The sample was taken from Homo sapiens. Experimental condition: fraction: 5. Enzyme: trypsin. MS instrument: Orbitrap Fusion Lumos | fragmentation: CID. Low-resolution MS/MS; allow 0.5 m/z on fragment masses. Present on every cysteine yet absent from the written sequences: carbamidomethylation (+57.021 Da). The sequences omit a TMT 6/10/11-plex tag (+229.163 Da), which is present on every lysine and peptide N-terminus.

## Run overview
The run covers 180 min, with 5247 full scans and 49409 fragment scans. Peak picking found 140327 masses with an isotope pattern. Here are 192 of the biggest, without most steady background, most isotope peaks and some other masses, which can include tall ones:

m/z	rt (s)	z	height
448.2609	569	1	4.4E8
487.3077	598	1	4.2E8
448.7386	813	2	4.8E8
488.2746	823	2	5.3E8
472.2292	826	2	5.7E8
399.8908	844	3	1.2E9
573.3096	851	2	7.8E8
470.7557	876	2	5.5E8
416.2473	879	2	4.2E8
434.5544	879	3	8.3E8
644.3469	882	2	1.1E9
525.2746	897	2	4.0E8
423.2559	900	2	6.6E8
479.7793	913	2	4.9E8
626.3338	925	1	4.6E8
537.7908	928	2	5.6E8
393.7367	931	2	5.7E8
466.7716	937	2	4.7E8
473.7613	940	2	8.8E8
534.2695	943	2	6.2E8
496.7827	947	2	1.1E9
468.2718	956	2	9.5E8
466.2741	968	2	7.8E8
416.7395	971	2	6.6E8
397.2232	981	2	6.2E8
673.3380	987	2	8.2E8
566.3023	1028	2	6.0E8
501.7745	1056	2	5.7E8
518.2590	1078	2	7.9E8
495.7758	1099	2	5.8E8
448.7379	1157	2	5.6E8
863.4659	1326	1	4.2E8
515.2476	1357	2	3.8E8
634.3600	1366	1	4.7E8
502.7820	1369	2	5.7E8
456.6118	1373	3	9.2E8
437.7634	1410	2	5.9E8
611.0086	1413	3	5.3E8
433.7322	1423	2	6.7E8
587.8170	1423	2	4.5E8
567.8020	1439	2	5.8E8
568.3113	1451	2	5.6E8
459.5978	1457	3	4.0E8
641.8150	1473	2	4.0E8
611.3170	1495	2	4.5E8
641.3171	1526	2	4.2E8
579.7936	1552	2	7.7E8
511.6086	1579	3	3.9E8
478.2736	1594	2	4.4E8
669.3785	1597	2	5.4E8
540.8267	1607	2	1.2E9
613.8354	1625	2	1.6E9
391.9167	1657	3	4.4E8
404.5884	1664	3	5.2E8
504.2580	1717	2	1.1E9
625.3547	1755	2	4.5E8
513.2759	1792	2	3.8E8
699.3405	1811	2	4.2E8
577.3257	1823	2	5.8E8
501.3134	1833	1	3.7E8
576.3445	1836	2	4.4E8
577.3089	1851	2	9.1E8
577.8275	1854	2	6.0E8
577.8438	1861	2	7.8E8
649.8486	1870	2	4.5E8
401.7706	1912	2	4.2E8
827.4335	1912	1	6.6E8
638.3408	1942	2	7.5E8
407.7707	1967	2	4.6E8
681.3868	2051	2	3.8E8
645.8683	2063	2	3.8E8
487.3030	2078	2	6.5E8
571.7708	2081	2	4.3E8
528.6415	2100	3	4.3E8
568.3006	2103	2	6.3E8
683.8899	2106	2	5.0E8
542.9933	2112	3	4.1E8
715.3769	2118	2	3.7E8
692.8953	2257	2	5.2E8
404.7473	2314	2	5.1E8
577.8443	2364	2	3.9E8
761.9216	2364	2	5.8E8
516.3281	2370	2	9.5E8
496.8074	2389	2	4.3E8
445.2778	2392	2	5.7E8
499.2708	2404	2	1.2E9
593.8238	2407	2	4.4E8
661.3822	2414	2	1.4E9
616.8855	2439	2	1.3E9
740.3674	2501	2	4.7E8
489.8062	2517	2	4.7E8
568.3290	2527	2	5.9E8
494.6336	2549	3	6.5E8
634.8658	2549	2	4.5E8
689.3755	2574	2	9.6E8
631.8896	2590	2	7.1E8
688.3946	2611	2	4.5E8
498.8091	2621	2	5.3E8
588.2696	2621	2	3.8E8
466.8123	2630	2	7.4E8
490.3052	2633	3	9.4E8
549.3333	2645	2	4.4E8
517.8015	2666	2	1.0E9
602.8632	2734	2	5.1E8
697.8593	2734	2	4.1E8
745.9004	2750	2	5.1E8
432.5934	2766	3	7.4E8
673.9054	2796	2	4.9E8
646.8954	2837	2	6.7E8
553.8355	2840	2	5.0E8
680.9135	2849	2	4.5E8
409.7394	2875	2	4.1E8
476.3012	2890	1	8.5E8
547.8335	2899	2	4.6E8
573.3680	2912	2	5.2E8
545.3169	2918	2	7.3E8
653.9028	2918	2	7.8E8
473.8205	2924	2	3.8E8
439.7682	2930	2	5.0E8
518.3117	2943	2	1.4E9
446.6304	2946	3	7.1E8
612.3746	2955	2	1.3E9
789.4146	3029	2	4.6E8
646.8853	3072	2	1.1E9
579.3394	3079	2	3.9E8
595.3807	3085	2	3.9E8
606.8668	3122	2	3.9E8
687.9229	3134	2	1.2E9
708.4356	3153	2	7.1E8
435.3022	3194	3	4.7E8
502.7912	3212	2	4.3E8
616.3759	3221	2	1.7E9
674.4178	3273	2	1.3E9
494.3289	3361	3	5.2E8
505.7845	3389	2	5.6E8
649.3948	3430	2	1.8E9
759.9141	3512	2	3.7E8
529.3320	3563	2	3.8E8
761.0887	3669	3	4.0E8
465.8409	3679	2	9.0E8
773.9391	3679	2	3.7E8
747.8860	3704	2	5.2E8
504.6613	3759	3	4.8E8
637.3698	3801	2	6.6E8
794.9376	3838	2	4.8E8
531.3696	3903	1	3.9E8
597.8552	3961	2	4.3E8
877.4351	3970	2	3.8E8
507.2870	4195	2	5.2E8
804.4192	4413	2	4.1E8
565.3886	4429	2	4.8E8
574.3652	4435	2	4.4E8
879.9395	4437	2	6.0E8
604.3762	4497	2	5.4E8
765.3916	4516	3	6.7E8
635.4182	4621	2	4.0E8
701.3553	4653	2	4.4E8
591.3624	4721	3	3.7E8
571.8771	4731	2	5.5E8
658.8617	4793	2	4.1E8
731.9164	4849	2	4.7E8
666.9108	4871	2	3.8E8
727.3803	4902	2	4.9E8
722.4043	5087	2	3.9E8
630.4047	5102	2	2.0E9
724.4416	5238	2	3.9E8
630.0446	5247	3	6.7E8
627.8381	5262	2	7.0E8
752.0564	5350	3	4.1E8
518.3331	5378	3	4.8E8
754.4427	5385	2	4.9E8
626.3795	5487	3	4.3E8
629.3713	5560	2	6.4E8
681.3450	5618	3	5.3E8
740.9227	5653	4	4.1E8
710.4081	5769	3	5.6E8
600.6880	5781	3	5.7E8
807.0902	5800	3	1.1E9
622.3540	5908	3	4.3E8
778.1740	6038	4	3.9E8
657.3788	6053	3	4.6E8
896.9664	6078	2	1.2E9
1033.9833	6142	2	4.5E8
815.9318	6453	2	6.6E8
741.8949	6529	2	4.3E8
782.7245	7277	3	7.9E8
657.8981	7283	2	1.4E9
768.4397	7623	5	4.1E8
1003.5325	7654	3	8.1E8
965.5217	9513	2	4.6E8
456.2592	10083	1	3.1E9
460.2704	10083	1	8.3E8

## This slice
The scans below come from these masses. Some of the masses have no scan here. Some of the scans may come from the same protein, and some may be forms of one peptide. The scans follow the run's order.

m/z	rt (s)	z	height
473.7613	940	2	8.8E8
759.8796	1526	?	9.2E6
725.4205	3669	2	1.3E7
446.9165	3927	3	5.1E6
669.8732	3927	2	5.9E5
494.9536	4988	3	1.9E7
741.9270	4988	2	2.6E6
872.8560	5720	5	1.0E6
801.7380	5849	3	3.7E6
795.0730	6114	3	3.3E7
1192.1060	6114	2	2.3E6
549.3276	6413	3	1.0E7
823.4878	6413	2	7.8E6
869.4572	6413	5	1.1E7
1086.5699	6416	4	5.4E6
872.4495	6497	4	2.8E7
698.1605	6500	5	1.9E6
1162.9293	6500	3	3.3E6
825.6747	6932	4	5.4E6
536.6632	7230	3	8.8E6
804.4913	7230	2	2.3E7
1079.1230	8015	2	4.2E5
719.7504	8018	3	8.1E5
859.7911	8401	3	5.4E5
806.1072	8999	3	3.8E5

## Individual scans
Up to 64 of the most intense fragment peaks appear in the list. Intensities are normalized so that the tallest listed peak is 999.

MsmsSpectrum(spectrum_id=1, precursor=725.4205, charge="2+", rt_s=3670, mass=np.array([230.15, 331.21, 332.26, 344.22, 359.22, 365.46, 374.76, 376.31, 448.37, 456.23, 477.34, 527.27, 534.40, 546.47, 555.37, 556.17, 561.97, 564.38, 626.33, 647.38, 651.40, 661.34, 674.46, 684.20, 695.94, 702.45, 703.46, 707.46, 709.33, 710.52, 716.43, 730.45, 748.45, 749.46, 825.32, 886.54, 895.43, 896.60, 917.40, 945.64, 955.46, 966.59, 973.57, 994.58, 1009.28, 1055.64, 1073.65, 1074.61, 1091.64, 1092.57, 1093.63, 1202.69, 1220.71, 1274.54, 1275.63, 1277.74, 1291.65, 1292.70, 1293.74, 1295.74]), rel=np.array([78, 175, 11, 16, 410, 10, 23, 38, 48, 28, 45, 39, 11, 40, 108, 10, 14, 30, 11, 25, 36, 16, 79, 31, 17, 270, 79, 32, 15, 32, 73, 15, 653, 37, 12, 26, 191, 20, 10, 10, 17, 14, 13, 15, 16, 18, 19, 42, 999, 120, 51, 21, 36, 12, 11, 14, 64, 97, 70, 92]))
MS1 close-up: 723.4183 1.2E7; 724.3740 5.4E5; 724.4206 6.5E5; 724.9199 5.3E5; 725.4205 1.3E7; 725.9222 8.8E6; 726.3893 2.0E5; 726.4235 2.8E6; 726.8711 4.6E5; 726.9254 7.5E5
What it could be: {"EPVFPSSTK": 0.99}
Protein: DNA excision repair protein ERCC-6-like (ERCC6L, Q2NKX8)
Annotation: 1091.64 is y(8), 748.45 is y(5), 359.22 is b(1), 702.45 is b(4), 895.43 is y(6), 331.21 is a(1), 1092.57 is y(8) isotope, 555.37 is b(3), 674.46 is a(4), 703.46 is b(4) isotope, 716.43 is p-H2O++, 448.37 is y(6)++, 477.34 is y(2), 527.27 is a(3), 376.31 is y(1), 749.46 is y(5) isotope, 651.40 is y(4), 564.38 is y(3), 456.23 is b(2), 886.54 is b(6), 374.76 is y(5)++, 896.60 is y(6) isotope, 973.57 is b(7)

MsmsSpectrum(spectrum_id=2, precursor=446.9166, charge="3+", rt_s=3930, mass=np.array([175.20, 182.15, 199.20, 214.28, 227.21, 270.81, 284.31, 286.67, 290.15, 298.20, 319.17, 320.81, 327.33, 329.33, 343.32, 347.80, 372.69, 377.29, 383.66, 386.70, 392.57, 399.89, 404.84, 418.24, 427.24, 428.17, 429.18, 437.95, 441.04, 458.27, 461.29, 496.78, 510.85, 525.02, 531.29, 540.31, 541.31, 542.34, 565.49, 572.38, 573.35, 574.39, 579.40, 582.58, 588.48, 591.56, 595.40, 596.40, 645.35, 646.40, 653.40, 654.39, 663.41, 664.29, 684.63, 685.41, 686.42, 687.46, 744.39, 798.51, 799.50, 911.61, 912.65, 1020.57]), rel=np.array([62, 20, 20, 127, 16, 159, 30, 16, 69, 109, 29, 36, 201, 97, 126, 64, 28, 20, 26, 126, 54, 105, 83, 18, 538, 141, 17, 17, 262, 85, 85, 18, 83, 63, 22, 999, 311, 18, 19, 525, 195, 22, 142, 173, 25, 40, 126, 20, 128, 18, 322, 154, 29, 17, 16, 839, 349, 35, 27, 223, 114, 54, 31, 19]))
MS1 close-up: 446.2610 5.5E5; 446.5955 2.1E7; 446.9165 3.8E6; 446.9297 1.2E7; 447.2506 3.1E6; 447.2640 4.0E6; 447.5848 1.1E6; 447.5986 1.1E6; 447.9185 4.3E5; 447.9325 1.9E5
What it could be: {"LDHVNIVHY": 0.90}
Protein: Interferon-induced, double-stranded RNA-activated protein kinase (EIF2AK2, P19525)
Annotation: 579.40 is b(8)++, 645.35 is y(5), 386.70 is b(8)+++, 343.32 is b(1), 595.40 is b(3), 298.20 is b(3)++, 461.29 is b(6)++, 458.27 is b(2), 510.85 is b(7)++, 404.84 is b(5)++, 347.80 is b(4)++, 319.17 is y(2), 372.69 is y(6)++, 744.39 is y(6), 531.29 is y(4), 596.40 is b(3) isotope, 1020.57 is b(7), 646.40 is y(5) isotope

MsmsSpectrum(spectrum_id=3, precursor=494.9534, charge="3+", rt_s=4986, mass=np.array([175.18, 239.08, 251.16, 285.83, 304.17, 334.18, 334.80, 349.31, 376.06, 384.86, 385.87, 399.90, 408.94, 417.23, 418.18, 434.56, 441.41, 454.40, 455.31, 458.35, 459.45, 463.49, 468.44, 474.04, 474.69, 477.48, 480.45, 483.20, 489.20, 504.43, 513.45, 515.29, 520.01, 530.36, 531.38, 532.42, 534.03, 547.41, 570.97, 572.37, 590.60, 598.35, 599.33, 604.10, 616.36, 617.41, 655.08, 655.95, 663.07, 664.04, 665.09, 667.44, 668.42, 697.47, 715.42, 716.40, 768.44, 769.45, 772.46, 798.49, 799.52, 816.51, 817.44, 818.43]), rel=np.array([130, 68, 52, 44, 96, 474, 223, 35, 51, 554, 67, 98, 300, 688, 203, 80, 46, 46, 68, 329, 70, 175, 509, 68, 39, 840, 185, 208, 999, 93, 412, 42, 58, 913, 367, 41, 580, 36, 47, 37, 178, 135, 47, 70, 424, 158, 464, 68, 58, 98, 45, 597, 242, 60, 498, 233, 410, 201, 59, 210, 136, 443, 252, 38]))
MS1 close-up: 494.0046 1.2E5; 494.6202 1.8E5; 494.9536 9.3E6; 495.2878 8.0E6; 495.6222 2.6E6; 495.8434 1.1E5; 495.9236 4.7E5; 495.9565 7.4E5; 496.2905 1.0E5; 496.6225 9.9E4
What it could be: {"IDGTVTHLLER": 0.99}
Protein: DNA excision repair protein ERCC-6-like (ERCC6L, Q2NKX8)
Annotation: 489.20 is p-H2O+++, 530.36 is y(4), 477.48 is b(7)++, 417.23 is y(3), 667.44 is y(5), 534.03 is b(8)++, 384.86 is y(6)++, 468.44 is b(7)-H2O++, 715.42 is b(5), 334.18 is y(5)++, 655.08 is b(10)++, 816.51 is b(6), 616.36 is b(4), 513.45 is y(9)++, 768.44 is y(6), 531.38 is y(4) isotope, 458.35 is b(2), 408.94 is b(6)++, 817.44 is b(6) isotope, 668.42 is y(5) isotope, 716.40 is b(5) isotope, 798.49 is b(6)-H2O, 418.18 is y(3) isotope, 769.45 is y(6) isotope, 590.60 is b(9)++, 617.41 is b(4) isotope, 799.52 is b(6)-H2O isotope, 598.35 is b(4)-H2O, 175.18 is y(1), 399.90 is b(6)-H2O++, 304.17 is y(2), 504.43 is y(9)-H2O++, 434.56 is y(7)++, 459.45 is b(2) isotope, 697.47 is b(5)-H2O, 570.97 is y(10)++, 599.33 is b(4)-H2O isotope, 515.29 is b(3), 349.31 is b(5)-H2O++

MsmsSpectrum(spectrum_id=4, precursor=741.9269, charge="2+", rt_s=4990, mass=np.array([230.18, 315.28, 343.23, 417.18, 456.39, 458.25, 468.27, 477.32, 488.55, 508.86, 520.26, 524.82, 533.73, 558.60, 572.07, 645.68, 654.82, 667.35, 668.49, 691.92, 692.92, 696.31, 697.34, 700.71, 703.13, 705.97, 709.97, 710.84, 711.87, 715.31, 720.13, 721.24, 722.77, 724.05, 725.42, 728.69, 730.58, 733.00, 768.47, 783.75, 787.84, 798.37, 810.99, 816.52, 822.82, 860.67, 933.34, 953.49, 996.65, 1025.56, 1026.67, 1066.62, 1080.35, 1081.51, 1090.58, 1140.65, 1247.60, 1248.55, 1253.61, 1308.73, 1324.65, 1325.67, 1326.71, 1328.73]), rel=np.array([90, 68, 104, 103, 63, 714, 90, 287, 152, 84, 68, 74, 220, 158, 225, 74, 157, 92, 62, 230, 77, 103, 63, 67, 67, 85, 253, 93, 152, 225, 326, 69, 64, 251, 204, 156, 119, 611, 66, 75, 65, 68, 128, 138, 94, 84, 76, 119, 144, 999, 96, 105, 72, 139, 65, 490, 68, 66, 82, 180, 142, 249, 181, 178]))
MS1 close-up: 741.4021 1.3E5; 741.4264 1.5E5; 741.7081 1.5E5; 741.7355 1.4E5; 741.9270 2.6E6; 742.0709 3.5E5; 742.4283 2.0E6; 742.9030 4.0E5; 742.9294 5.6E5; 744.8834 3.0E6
The same neutral mass as scan 3, at another charge and at about the same time. The peaks in common include scan 3's b(2), b(5), b(6), b(7)++, b(10)++, y(3), y(5) and y(6).
What it could be: {"IDGTVTHLLER": 0.99}
Protein: DNA excision repair protein ERCC-6-like (ERCC6L, Q2NKX8)
Annotation: 1025.56 is y(9), 458.25 is b(2), 733.00 is p-H2O++, 1140.65 is y(10), 477.32 is b(7)++, 715.31 is b(5), 1308.73 is b(10), 654.82 is b(10)++, 816.52 is b(6), 953.49 is b(7), 1066.62 is b(8), 343.23 is b(1), 417.18 is y(3), 1026.67 is y(9) isotope, 667.35 is y(5), 315.28 is a(1), 798.37 is b(6)-H2O, 768.47 is y(6)

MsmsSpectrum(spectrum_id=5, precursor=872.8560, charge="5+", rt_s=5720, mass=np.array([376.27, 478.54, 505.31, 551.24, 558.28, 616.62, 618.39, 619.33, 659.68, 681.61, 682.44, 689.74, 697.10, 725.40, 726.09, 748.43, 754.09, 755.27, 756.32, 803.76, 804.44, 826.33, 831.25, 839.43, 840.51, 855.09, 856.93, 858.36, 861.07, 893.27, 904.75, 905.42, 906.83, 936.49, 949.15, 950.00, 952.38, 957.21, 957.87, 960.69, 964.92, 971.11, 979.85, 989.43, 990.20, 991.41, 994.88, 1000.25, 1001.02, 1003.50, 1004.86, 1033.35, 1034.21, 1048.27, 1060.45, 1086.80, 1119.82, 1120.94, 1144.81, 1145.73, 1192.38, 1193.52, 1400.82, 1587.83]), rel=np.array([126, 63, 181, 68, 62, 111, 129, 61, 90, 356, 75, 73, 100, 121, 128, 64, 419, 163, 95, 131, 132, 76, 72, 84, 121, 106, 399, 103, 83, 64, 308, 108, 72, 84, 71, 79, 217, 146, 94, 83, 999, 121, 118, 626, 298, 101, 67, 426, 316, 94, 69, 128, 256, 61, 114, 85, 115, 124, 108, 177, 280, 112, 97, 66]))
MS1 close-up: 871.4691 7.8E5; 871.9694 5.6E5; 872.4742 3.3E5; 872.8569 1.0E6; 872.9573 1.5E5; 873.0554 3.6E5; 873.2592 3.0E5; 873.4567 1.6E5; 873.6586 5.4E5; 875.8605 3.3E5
What it could be: {"IDPTVTM(+15.99)MQVEEKPDVTYSDVGGCKEQIEK via the M+1 peak": 0.80, "other": 0.20}
Protein: 26S proteasome regulatory subunit 7 (PSMC2, P35998), if the peptide is right
Annotation: 989.43 is b(13)++, 1000.25 is y(20)+++, 754.09 is y(9)++, 681.61 is b(10)++, 904.75 is y(12)++, 1192.38 is y(17)++, 505.31 is y(2), 957.21 is y(19)+++, 618.39 is y(3), 1033.35 is y(21)+++, 376.27 is y(1), 725.40 is y(8)++, 1119.82 is y(23)+++, 1144.81 is b(16)++, 697.10 is y(7)++, 1003.50 is b(7), 861.07 is y(11)++, 1587.83 is y(10)-H2O, 619.33 is y(3) isotope

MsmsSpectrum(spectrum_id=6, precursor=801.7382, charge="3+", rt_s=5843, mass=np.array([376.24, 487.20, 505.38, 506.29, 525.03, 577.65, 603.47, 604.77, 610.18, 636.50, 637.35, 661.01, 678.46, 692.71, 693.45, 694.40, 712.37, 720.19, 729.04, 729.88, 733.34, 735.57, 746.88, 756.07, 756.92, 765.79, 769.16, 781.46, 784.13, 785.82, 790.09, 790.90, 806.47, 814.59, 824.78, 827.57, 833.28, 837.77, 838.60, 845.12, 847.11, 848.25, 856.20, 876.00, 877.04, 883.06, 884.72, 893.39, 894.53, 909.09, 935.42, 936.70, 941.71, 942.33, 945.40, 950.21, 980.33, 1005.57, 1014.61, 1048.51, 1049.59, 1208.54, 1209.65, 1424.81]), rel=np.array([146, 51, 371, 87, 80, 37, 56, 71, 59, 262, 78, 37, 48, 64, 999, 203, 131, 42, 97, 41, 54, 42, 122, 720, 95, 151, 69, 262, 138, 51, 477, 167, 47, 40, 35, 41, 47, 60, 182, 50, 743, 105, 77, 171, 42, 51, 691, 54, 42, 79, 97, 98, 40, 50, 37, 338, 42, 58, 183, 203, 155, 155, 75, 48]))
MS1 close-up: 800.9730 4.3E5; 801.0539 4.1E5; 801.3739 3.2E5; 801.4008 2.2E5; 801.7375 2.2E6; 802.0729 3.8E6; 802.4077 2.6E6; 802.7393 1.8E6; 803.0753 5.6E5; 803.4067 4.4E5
What it could be: {"GFGSVEELCTNSSLGMEK": 0.99}
Protein: DNA excision repair protein ERCC-6-like (ERCC6L, Q2NKX8)
Annotation: 693.45 is y(4), 847.11 is b(14)-H2O++, 756.07 is b(12)++, 884.72 is b(15)++, 505.38 is y(2), 950.21 is b(16)++, 636.50 is y(3), 1048.51 is b(8), 694.40 is y(4) isotope, 1014.61 is b(17)++, 1208.54 is b(9), 1049.59 is b(8) isotope, 376.24 is y(1), 712.37 is b(11)++, 746.88 is b(12)-H2O++, 935.42 is b(7), 506.29 is y(2) isotope, 525.03 is b(8)++, 637.35 is y(3) isotope, 1209.65 is b(9) isotope, 604.77 is b(9)++, 1005.57 is b(17)-H2O++, 893.39 is y(6), 678.46 is y(10)++

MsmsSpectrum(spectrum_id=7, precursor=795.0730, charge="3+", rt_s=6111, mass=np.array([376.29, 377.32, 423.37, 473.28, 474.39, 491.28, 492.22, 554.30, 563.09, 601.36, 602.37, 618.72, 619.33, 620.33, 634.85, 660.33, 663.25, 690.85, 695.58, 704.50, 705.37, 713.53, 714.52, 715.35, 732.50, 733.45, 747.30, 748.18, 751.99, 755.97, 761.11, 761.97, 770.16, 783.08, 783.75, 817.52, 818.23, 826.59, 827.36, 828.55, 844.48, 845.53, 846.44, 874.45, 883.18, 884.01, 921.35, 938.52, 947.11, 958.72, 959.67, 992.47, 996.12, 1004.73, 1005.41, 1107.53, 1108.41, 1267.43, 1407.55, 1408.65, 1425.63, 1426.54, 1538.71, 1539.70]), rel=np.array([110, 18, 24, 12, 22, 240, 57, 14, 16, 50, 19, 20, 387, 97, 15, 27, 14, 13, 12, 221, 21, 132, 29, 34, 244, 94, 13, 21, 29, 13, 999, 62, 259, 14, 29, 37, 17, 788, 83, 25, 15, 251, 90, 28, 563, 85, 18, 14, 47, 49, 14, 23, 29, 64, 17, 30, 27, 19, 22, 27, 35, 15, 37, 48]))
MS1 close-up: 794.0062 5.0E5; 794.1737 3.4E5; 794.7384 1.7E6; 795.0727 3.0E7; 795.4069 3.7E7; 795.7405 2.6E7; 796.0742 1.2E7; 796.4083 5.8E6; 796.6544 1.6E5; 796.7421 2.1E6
What it could be: {"MLGETCADCGTILLQDK": 0.99}
Protein: Protein ZNRD2 (ZNRD2, O60232)
Annotation: 761.11 is b(12)-H2O++, 826.59 is b(13)++, 883.18 is b(14)++, 619.33 is y(3), 770.16 is b(12)++, 845.53 is y(5), 732.50 is y(4), 491.28 is y(2), 704.50 is b(11)-H2O++, 713.53 is b(11)++, 376.29 is y(1), 620.33 is y(3) isotope, 846.44 is y(5) isotope, 1004.73 is b(16)++, 492.22 is y(2) isotope, 601.36 is y(3)-H2O, 958.72 is y(6), 817.52 is b(13)-H2O++, 1538.71 is b(12), 1425.63 is b(11), 715.35 is y(4)-NH3, 1107.53 is b(8), 660.33 is b(4), 1108.41 is b(8) isotope, 423.37 is y(5)++, 992.47 is b(7), 474.39 is b(2), 1407.55 is b(11)-H2O, 602.37 is y(3)-H2O isotope, 377.32 is y(1) isotope, 1426.54 is b(11) isotope, 959.67 is y(6) isotope

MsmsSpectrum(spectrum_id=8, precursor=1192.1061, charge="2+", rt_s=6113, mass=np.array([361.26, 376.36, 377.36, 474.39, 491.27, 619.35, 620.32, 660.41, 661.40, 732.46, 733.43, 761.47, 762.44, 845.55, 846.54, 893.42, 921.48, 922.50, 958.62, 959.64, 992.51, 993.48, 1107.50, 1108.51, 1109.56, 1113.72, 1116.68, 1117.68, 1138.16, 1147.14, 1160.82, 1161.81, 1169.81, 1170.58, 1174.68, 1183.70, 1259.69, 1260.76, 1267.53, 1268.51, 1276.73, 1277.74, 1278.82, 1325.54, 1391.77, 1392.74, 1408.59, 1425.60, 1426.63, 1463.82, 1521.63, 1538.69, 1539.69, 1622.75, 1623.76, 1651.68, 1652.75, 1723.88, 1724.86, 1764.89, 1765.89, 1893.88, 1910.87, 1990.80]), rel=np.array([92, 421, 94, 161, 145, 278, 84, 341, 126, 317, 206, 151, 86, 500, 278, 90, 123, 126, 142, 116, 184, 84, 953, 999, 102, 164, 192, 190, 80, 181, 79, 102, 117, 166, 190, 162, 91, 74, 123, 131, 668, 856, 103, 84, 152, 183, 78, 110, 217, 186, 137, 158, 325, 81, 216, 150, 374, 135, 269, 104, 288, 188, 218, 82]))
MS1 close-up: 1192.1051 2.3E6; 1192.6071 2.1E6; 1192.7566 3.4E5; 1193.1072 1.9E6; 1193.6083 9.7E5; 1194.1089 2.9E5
The same neutral mass as scan 7, at another charge and at about the same time. Shared peaks include that scan's b(11), b(12), y(1), y(2), y(3), y(4), y(5) and y(6).
What it could be: {"MLGETCADCGTILLQDK": 0.99}
Protein: Protein ZNRD2 (ZNRD2, O60232)
Annotation: 1107.50 is b(8), 1276.73 is y(9), 845.55 is y(5), 376.36 is y(1), 660.41 is b(4), 732.46 is y(4), 846.54 is y(5) isotope, 619.35 is y(3), 1623.76 is a(13), 1116.68 is y(8), 992.51 is b(7), 474.39 is b(2), 1538.69 is b(12), 1391.77 is y(10), 761.47 is b(5), 1651.68 is b(13), 491.27 is y(2), 958.62 is y(6), 1723.88 is y(13), 661.40 is b(4) isotope, 1267.53 is b(9), 921.48 is b(6), 1425.60 is b(11), 1764.89 is b(14), 377.36 is y(1) isotope, 361.26 is b(1), 1259.69 is y(9)-NH3, 893.42 is a(6), 762.44 is b(5) isotope, 620.32 is y(3) isotope, 993.48 is b(7) isotope, 1622.75 is y(12), 1408.59 is b(11)-NH3, 1260.76 is y(9)-NH3 isotope

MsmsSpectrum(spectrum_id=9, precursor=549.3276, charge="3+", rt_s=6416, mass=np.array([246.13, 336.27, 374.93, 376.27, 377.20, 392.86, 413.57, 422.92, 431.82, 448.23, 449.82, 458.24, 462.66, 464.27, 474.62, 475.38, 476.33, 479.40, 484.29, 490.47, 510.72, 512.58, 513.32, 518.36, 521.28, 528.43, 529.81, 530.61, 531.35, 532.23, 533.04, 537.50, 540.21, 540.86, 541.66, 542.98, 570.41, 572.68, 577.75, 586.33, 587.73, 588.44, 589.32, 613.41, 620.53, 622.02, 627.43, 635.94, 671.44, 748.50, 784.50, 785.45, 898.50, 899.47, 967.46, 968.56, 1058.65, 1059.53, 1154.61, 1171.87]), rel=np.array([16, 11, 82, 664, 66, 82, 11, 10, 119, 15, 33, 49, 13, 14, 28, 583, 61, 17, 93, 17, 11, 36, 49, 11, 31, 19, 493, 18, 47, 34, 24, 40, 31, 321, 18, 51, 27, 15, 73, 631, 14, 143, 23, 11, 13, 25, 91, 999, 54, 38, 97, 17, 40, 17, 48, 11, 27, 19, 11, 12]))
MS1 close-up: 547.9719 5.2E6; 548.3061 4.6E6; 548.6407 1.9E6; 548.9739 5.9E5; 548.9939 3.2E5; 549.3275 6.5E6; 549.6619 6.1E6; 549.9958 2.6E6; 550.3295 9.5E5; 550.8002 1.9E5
What it could be: {"IQEALNCLVK": 0.99}
Protein: DNA excision repair protein ERCC-6-like (ERCC6L, Q2NKX8)
Annotation: 635.94 is b(9)++, 376.27 is y(1), 586.33 is b(8)++, 475.38 is y(2), 529.81 is b(7)++, 588.44 is y(3), 431.82 is y(5)++, 784.50 is b(5), 374.93 is y(4)++, 392.86 is b(5)++, 377.20 is y(1) isotope, 476.33 is y(2) isotope, 671.44 is b(4), 458.24 is y(2)-NH3, 898.50 is b(6), 748.50 is y(4), 449.82 is b(6)++, 570.41 is y(3)-H2O, 1058.65 is b(7), 589.32 is y(3) isotope, 1059.53 is b(7) isotope, 899.47 is b(6) isotope, 785.45 is b(5) isotope

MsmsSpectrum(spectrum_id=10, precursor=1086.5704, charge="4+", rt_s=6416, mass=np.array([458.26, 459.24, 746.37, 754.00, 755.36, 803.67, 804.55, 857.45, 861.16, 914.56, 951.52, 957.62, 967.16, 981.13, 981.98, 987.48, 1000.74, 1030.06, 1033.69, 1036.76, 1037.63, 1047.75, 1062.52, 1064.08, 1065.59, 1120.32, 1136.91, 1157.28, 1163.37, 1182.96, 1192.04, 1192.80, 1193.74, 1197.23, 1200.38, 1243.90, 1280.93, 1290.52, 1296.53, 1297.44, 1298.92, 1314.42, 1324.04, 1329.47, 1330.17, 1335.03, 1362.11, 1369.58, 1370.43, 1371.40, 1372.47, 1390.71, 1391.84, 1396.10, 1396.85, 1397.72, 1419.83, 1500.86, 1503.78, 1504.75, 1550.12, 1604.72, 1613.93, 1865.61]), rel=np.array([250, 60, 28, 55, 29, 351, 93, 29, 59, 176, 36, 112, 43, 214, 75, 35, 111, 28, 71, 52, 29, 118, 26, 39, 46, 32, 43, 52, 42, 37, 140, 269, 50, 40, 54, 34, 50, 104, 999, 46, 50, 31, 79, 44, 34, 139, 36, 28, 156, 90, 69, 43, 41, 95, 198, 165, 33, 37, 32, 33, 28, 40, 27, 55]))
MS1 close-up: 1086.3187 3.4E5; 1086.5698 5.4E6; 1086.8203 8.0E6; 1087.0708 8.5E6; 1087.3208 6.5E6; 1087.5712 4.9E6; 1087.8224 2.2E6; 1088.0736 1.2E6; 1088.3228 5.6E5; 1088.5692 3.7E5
What it could be: {"IDPTVTMMQVEEKPDVTYSDVGGCKEQIEK": 0.90}
Protein: 26S proteasome regulatory subunit 7 (PSMC2, P35998)
Annotation: 803.67 is y(10)++, 458.26 is b(2), 981.13 is b(13)++, 914.56 is y(18)+++, 1192.04 is y(17)++, 957.62 is y(19)+++, 459.24 is b(2) isotope, 861.16 is y(11)++, 754.00 is y(9)++, 1036.76 is y(14)++, 1136.91 is b(16)++, 987.48 is b(7), 755.36 is b(5), 857.45 is y(5)-H2O, 746.37 is y(4)

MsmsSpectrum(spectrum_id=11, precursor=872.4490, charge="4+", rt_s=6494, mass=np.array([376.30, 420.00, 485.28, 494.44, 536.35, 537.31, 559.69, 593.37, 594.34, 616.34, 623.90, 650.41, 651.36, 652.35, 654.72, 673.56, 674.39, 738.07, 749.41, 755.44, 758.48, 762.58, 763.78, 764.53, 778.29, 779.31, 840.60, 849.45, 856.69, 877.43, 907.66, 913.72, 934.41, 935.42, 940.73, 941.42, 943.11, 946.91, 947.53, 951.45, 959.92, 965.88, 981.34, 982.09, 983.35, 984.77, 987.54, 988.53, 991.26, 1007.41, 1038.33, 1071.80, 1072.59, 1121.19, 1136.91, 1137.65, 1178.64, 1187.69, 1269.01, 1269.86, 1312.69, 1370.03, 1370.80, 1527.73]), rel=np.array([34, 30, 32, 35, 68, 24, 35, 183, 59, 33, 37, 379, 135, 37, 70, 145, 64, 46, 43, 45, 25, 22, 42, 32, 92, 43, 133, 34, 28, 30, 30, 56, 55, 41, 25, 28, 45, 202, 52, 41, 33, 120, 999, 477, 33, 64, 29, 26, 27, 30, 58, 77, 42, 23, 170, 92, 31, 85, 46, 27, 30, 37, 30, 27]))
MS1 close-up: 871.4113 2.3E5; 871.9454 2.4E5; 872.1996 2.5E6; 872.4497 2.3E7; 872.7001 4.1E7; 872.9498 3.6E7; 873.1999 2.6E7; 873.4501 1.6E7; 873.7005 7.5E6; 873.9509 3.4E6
Against scan 10, this peptide measures about 856.49 Da lighter. The peaks in common include scan 10's b(5), b(7), b(13)++ and b(16)++.
What it could be: {"IDPTVTMMQVEEKPDVTYSDVGGCK": 0.99}
Protein: 26S proteasome regulatory subunit 7 (PSMC2, P35998)
Annotation: 981.34 is b(13)++, 650.41 is y(4), 593.37 is y(3), 1136.91 is b(16)++, 673.56 is b(10)++, 651.36 is y(4) isotope, 1071.80 is y(15)++, 536.35 is y(2), 594.34 is y(3) isotope, 755.44 is b(5), 749.41 is y(5), 951.45 is y(7), 376.30 is y(1), 987.54 is b(7), 856.69 is b(6), 1121.19 is y(16)++

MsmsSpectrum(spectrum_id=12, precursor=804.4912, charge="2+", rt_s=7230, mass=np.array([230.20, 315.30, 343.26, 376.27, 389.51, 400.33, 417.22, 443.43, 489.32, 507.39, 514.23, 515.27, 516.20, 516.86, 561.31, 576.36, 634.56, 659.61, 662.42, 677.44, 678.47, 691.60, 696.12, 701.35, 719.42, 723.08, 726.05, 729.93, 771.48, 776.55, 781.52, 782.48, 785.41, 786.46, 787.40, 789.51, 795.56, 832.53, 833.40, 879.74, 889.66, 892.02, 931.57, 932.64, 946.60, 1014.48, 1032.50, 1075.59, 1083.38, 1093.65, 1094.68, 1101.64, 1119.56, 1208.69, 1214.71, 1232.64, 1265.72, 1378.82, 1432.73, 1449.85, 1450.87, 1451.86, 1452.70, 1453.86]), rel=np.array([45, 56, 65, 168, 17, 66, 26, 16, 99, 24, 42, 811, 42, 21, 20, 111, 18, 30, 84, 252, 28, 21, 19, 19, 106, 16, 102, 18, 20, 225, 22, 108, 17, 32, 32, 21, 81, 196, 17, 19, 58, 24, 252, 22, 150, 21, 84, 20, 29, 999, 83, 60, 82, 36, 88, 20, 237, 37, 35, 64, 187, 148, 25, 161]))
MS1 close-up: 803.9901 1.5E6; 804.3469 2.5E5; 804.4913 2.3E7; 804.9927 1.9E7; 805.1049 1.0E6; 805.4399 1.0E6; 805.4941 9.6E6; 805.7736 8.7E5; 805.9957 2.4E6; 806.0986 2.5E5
What it could be: {"IGDFGLVTSLK": 0.99}
Protein: Interferon-induced, double-stranded RNA-activated protein kinase (EIF2AK2, P19525)
Annotation: 1093.65 is y(8), 515.27 is b(3), 931.57 is b(7), 677.44 is y(4), 1265.72 is y(10), 776.55 is y(5), 832.53 is b(6), 376.27 is y(1), 946.60 is y(7), 576.36 is y(3), 719.42 is b(5), 489.32 is y(2), 1214.71 is b(10)-H2O, 662.42 is b(4), 1032.50 is b(8), 1094.68 is y(8) isotope, 1119.56 is b(9), 795.56 is p-H2O++, 400.33 is b(2), 343.26 is b(1), 1101.64 is b(9)-H2O, 889.66 is y(6), 315.30 is a(1), 516.20 is b(3) isotope, 1208.69 is y(9), 678.47 is y(4) isotope, 932.64 is b(7) isotope, 1014.48 is b(8)-H2O, 1232.64 is b(10), 701.35 is b(5)-H2O, 833.40 is b(6) isotope

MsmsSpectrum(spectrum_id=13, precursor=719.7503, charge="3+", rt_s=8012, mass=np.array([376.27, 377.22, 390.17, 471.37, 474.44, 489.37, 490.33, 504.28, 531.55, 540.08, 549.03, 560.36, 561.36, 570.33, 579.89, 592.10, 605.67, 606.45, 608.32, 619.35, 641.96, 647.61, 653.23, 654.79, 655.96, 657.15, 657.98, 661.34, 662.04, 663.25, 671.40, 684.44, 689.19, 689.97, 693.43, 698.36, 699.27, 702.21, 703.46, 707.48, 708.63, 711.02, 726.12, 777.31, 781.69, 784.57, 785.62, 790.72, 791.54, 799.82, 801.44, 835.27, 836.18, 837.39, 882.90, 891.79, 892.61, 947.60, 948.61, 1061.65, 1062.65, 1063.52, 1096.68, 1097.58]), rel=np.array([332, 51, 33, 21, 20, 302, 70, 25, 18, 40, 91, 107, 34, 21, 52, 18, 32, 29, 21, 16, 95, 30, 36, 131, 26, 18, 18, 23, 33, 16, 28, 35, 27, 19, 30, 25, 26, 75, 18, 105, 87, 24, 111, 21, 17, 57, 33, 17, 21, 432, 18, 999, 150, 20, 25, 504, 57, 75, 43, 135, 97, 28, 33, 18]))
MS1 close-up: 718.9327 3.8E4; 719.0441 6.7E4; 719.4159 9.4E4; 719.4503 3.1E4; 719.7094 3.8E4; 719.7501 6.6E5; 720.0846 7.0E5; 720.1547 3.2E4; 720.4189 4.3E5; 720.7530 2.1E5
What it could be: {"QVLTLYNPYEFALK": 0.99}
Protein: Motile sperm domain-containing protein 1 (MOSPD1, Q9UJG1)
Annotation: 835.27 is b(12)++, 891.79 is b(13)++, 799.82 is b(11)++, 376.27 is y(1), 489.37 is y(2), 1061.65 is b(7), 726.12 is b(10)++, 560.36 is y(3), 707.48 is y(4), 1062.65 is b(7) isotope, 549.03 is y(7)++, 947.60 is b(6), 490.33 is y(2) isotope, 784.57 is b(5), 579.89 is b(8)++, 377.22 is y(1) isotope, 948.61 is b(6) isotope, 561.36 is y(3) isotope, 785.62 is b(5) isotope, 1096.68 is y(7), 671.40 is b(4), 661.34 is b(9)++, 471.37 is y(2)-H2O, 570.33 is b(3), 1097.58 is y(7) isotope

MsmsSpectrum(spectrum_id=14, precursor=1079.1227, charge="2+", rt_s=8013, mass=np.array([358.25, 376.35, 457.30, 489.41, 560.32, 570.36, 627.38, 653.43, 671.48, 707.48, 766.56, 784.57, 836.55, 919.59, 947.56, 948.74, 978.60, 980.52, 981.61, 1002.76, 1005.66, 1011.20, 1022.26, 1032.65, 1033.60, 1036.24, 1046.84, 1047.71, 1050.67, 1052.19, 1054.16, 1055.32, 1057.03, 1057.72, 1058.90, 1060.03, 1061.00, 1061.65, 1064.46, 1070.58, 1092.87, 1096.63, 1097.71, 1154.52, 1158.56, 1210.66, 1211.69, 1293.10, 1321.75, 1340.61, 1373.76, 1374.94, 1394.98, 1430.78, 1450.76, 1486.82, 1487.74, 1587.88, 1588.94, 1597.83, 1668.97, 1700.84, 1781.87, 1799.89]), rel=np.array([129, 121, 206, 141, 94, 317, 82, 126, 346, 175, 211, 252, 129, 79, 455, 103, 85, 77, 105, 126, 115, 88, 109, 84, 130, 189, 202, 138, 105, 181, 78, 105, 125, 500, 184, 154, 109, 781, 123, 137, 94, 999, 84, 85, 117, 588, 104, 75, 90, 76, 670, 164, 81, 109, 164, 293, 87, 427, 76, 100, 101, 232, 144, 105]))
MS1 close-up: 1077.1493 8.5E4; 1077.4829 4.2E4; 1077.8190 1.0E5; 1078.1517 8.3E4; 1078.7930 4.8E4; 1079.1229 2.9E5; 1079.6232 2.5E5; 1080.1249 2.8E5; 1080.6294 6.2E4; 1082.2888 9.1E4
The same neutral mass as scan 13, at another charge and at about the same time. The peaks in common include scan 13's b(5), b(6), b(7), y(1), y(2), y(3), y(4) and y(7).
What it could be: {"QVLTLYNPYEFALK": 0.99}
Protein: Motile sperm domain-containing protein 1 (MOSPD1, Q9UJG1)
Annotation: 1096.63 is y(7), 1061.65 is b(7), 1373.76 is y(9), 1210.66 is y(8), 947.56 is b(6), 1587.88 is y(11), 671.48 is b(4), 570.36 is b(3), 1486.82 is y(10), 784.57 is b(5), 1700.84 is y(12), 766.56 is b(5)-H2O, 457.30 is b(2), 707.48 is y(4), 1374.94 is y(9) isotope, 1450.76 is b(10), 489.41 is y(2), 1033.60 is a(7), 836.55 is y(5), 358.25 is b(1), 653.43 is b(4)-H2O, 376.35 is y(1), 1158.56 is b(8), 981.61 is y(6)-H2O, 1799.89 is y(13), 1211.69 is y(8) isotope, 948.74 is b(6) isotope, 1668.97 is b(12), 1597.83 is b(11), 560.32 is y(3), 1321.75 is b(9), 1487.74 is y(10) isotope, 1097.71 is y(7) isotope, 919.59 is a(6), 1588.94 is y(11) isotope

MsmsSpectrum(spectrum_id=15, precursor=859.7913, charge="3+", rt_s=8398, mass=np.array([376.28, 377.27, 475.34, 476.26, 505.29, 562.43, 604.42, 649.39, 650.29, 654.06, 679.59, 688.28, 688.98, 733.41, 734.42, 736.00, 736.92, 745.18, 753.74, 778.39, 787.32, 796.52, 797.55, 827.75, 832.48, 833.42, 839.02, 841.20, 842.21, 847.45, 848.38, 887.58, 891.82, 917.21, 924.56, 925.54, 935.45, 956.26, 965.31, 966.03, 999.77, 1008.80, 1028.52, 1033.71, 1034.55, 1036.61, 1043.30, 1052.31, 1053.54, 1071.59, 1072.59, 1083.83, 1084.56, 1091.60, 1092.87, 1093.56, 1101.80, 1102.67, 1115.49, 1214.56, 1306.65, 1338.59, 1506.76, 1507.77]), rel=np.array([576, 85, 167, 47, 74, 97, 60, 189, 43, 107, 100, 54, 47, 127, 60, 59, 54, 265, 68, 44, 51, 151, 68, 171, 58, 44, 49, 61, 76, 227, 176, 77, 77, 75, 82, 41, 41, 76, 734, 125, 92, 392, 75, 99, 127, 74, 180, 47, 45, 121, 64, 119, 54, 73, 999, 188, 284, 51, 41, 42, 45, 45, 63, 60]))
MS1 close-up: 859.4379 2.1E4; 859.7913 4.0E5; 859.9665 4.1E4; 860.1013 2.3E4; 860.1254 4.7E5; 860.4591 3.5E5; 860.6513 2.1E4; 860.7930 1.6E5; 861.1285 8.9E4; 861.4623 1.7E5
What it could be: {"DTSSINPFNTSLFQFSSVK": 0.99}
Protein: DNA excision repair protein ERCC-6-like (ERCC6L, Q2NKX8)
Annotation: 1092.87 is b(18)-H2O++, 965.31 is b(15)++, 376.28 is y(1), 1008.80 is b(16)++, 1101.80 is b(18)++, 745.18 is b(12)-H2O++, 847.45 is b(6), 649.39 is y(4), 1043.30 is b(17)-H2O++, 827.75 is b(13)++, 475.34 is y(2), 796.52 is y(5), 733.41 is b(5), 1071.59 is y(7), 654.06 is b(10)++, 562.43 is y(3), 999.77 is b(16)-H2O++, 377.27 is y(1) isotope, 924.56 is y(6), 505.29 is a(3), 1091.60 is b(8), 797.55 is y(5) isotope, 1072.59 is y(7) isotope, 1506.76 is b(12), 1507.77 is b(12) isotope, 734.42 is b(5) isotope, 476.26 is y(2) isotope, 1306.65 is b(10), 778.39 is y(5)-H2O, 650.29 is y(4) isotope, 925.54 is y(6) isotope

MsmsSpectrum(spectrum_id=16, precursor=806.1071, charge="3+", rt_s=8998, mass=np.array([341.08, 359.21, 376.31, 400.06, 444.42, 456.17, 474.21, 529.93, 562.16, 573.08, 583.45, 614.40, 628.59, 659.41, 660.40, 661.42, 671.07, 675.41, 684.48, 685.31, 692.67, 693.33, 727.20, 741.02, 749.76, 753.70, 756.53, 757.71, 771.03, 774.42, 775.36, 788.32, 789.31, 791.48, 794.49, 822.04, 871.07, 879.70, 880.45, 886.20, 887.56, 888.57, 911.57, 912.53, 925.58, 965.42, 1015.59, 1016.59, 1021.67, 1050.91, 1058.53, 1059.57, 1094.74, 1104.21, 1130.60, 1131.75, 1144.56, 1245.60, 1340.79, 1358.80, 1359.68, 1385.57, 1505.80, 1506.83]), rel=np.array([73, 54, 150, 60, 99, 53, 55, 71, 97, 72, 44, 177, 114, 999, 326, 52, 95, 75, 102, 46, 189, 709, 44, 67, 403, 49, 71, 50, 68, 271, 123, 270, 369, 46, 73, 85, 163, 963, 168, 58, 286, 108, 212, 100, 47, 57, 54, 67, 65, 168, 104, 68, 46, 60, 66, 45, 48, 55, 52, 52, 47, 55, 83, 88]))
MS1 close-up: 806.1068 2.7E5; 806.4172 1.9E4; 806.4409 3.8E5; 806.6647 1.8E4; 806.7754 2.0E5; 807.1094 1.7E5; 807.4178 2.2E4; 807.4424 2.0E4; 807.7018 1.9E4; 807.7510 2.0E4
What it could be: {"SPFNLVQETLFHDPWK": 0.99}
Protein: Methyl-CpG-binding domain protein 4 (MBD4, O95243)
Annotation: 659.41 is y(3), 879.70 is b(13)++, 660.40 is y(3) isotope, 887.56 is b(6), 774.42 is y(4), 788.32 is b(5), 911.57 is y(5), 614.40 is b(9)-H2O++, 1050.91 is y(15)++, 376.31 is y(1), 775.36 is y(4) isotope, 888.57 is b(6) isotope, 1058.53 is y(6), 912.53 is y(5) isotope, 444.42 is b(6)++, 671.07 is b(10)-H2O++, 1506.83 is b(11) isotope, 822.04 is b(12)++, 1505.80 is b(11), 675.41 is b(4), 529.93 is y(6)++, 1059.57 is y(6) isotope, 1245.60 is b(9), 1015.59 is b(7), 359.21 is y(1)-NH3, 456.17 is y(5)++, 1340.79 is b(10)-H2O, 1358.80 is b(10), 1144.56 is b(8), 1359.68 is b(10) isotope

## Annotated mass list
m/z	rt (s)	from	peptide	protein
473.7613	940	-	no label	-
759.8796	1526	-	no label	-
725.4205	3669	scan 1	EPVFPSSTK	ERCC6L
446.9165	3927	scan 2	LDHVNIVHY	EIF2AK2
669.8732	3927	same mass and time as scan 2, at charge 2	LDHVNIVHY	EIF2AK2
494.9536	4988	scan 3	IDGTVTHLLER	ERCC6L
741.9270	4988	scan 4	IDGTVTHLLER	ERCC6L
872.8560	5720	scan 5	IDPTVTM(+15.99)MQVEEKPDVTYSDVGGCKEQIEK via the M+1 peak (uncertain)	PSMC2, if the peptide is right
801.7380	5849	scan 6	GFGSVEELCTNSSLGMEK	ERCC6L
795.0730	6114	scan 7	MLGETCADCGTILLQDK	ZNRD2
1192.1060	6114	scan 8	MLGETCADCGTILLQDK	ZNRD2
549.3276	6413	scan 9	IQEALNCLVK	ERCC6L
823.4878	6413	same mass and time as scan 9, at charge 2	IQEALNCLVK	ERCC6L
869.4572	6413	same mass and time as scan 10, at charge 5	IDPTVTMMQVEEKPDVTYSDVGGCKEQIEK	PSMC2
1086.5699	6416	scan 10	IDPTVTMMQVEEKPDVTYSDVGGCKEQIEK	PSMC2
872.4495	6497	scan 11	IDPTVTMMQVEEKPDVTYSDVGGCK	PSMC2
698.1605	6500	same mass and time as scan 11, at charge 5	IDPTVTMMQVEEKPDVTYSDVGGCK	PSMC2
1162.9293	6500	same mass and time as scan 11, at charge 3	IDPTVTMMQVEEKPDVTYSDVGGCK	PSMC2
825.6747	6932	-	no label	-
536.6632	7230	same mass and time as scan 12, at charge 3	IGDFGLVTSLK	EIF2AK2
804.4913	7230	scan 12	IGDFGLVTSLK	EIF2AK2
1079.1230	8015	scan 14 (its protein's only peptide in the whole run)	QVLTLYNPYEFALK	MOSPD1 (rests on one peptide)
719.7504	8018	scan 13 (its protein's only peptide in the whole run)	QVLTLYNPYEFALK	MOSPD1 (rests on one peptide)
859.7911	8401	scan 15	DTSSINPFNTSLFQFSSVK	ERCC6L
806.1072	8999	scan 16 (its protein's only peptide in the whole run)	SPFNLVQETLFHDPWK	MBD4 (rests on one peptide)

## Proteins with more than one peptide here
- Scans 1, 3, 4, 6, 9 and 15: 5 peptides of DNA excision repair protein ERCC-6-like (ERCC6L, Q2NKX8). These scans cover residues 506-516, 733-741, 817-834, 1039-1057 and 1216-1225 of its 1250 residues.
- Scans 2 and 12: 2 peptides of Interferon-induced, double-stranded RNA-activated protein kinase (EIF2AK2, P19525). These scans cover residues 315-323 and 430-440 of its 551 residues.
- Scans 10 and 11: 2 peptides of 26S proteasome regulatory subunit 7 (PSMC2, P35998). These scans cover residues 157-186 of its 433 residues. Scan 5 may belong here too.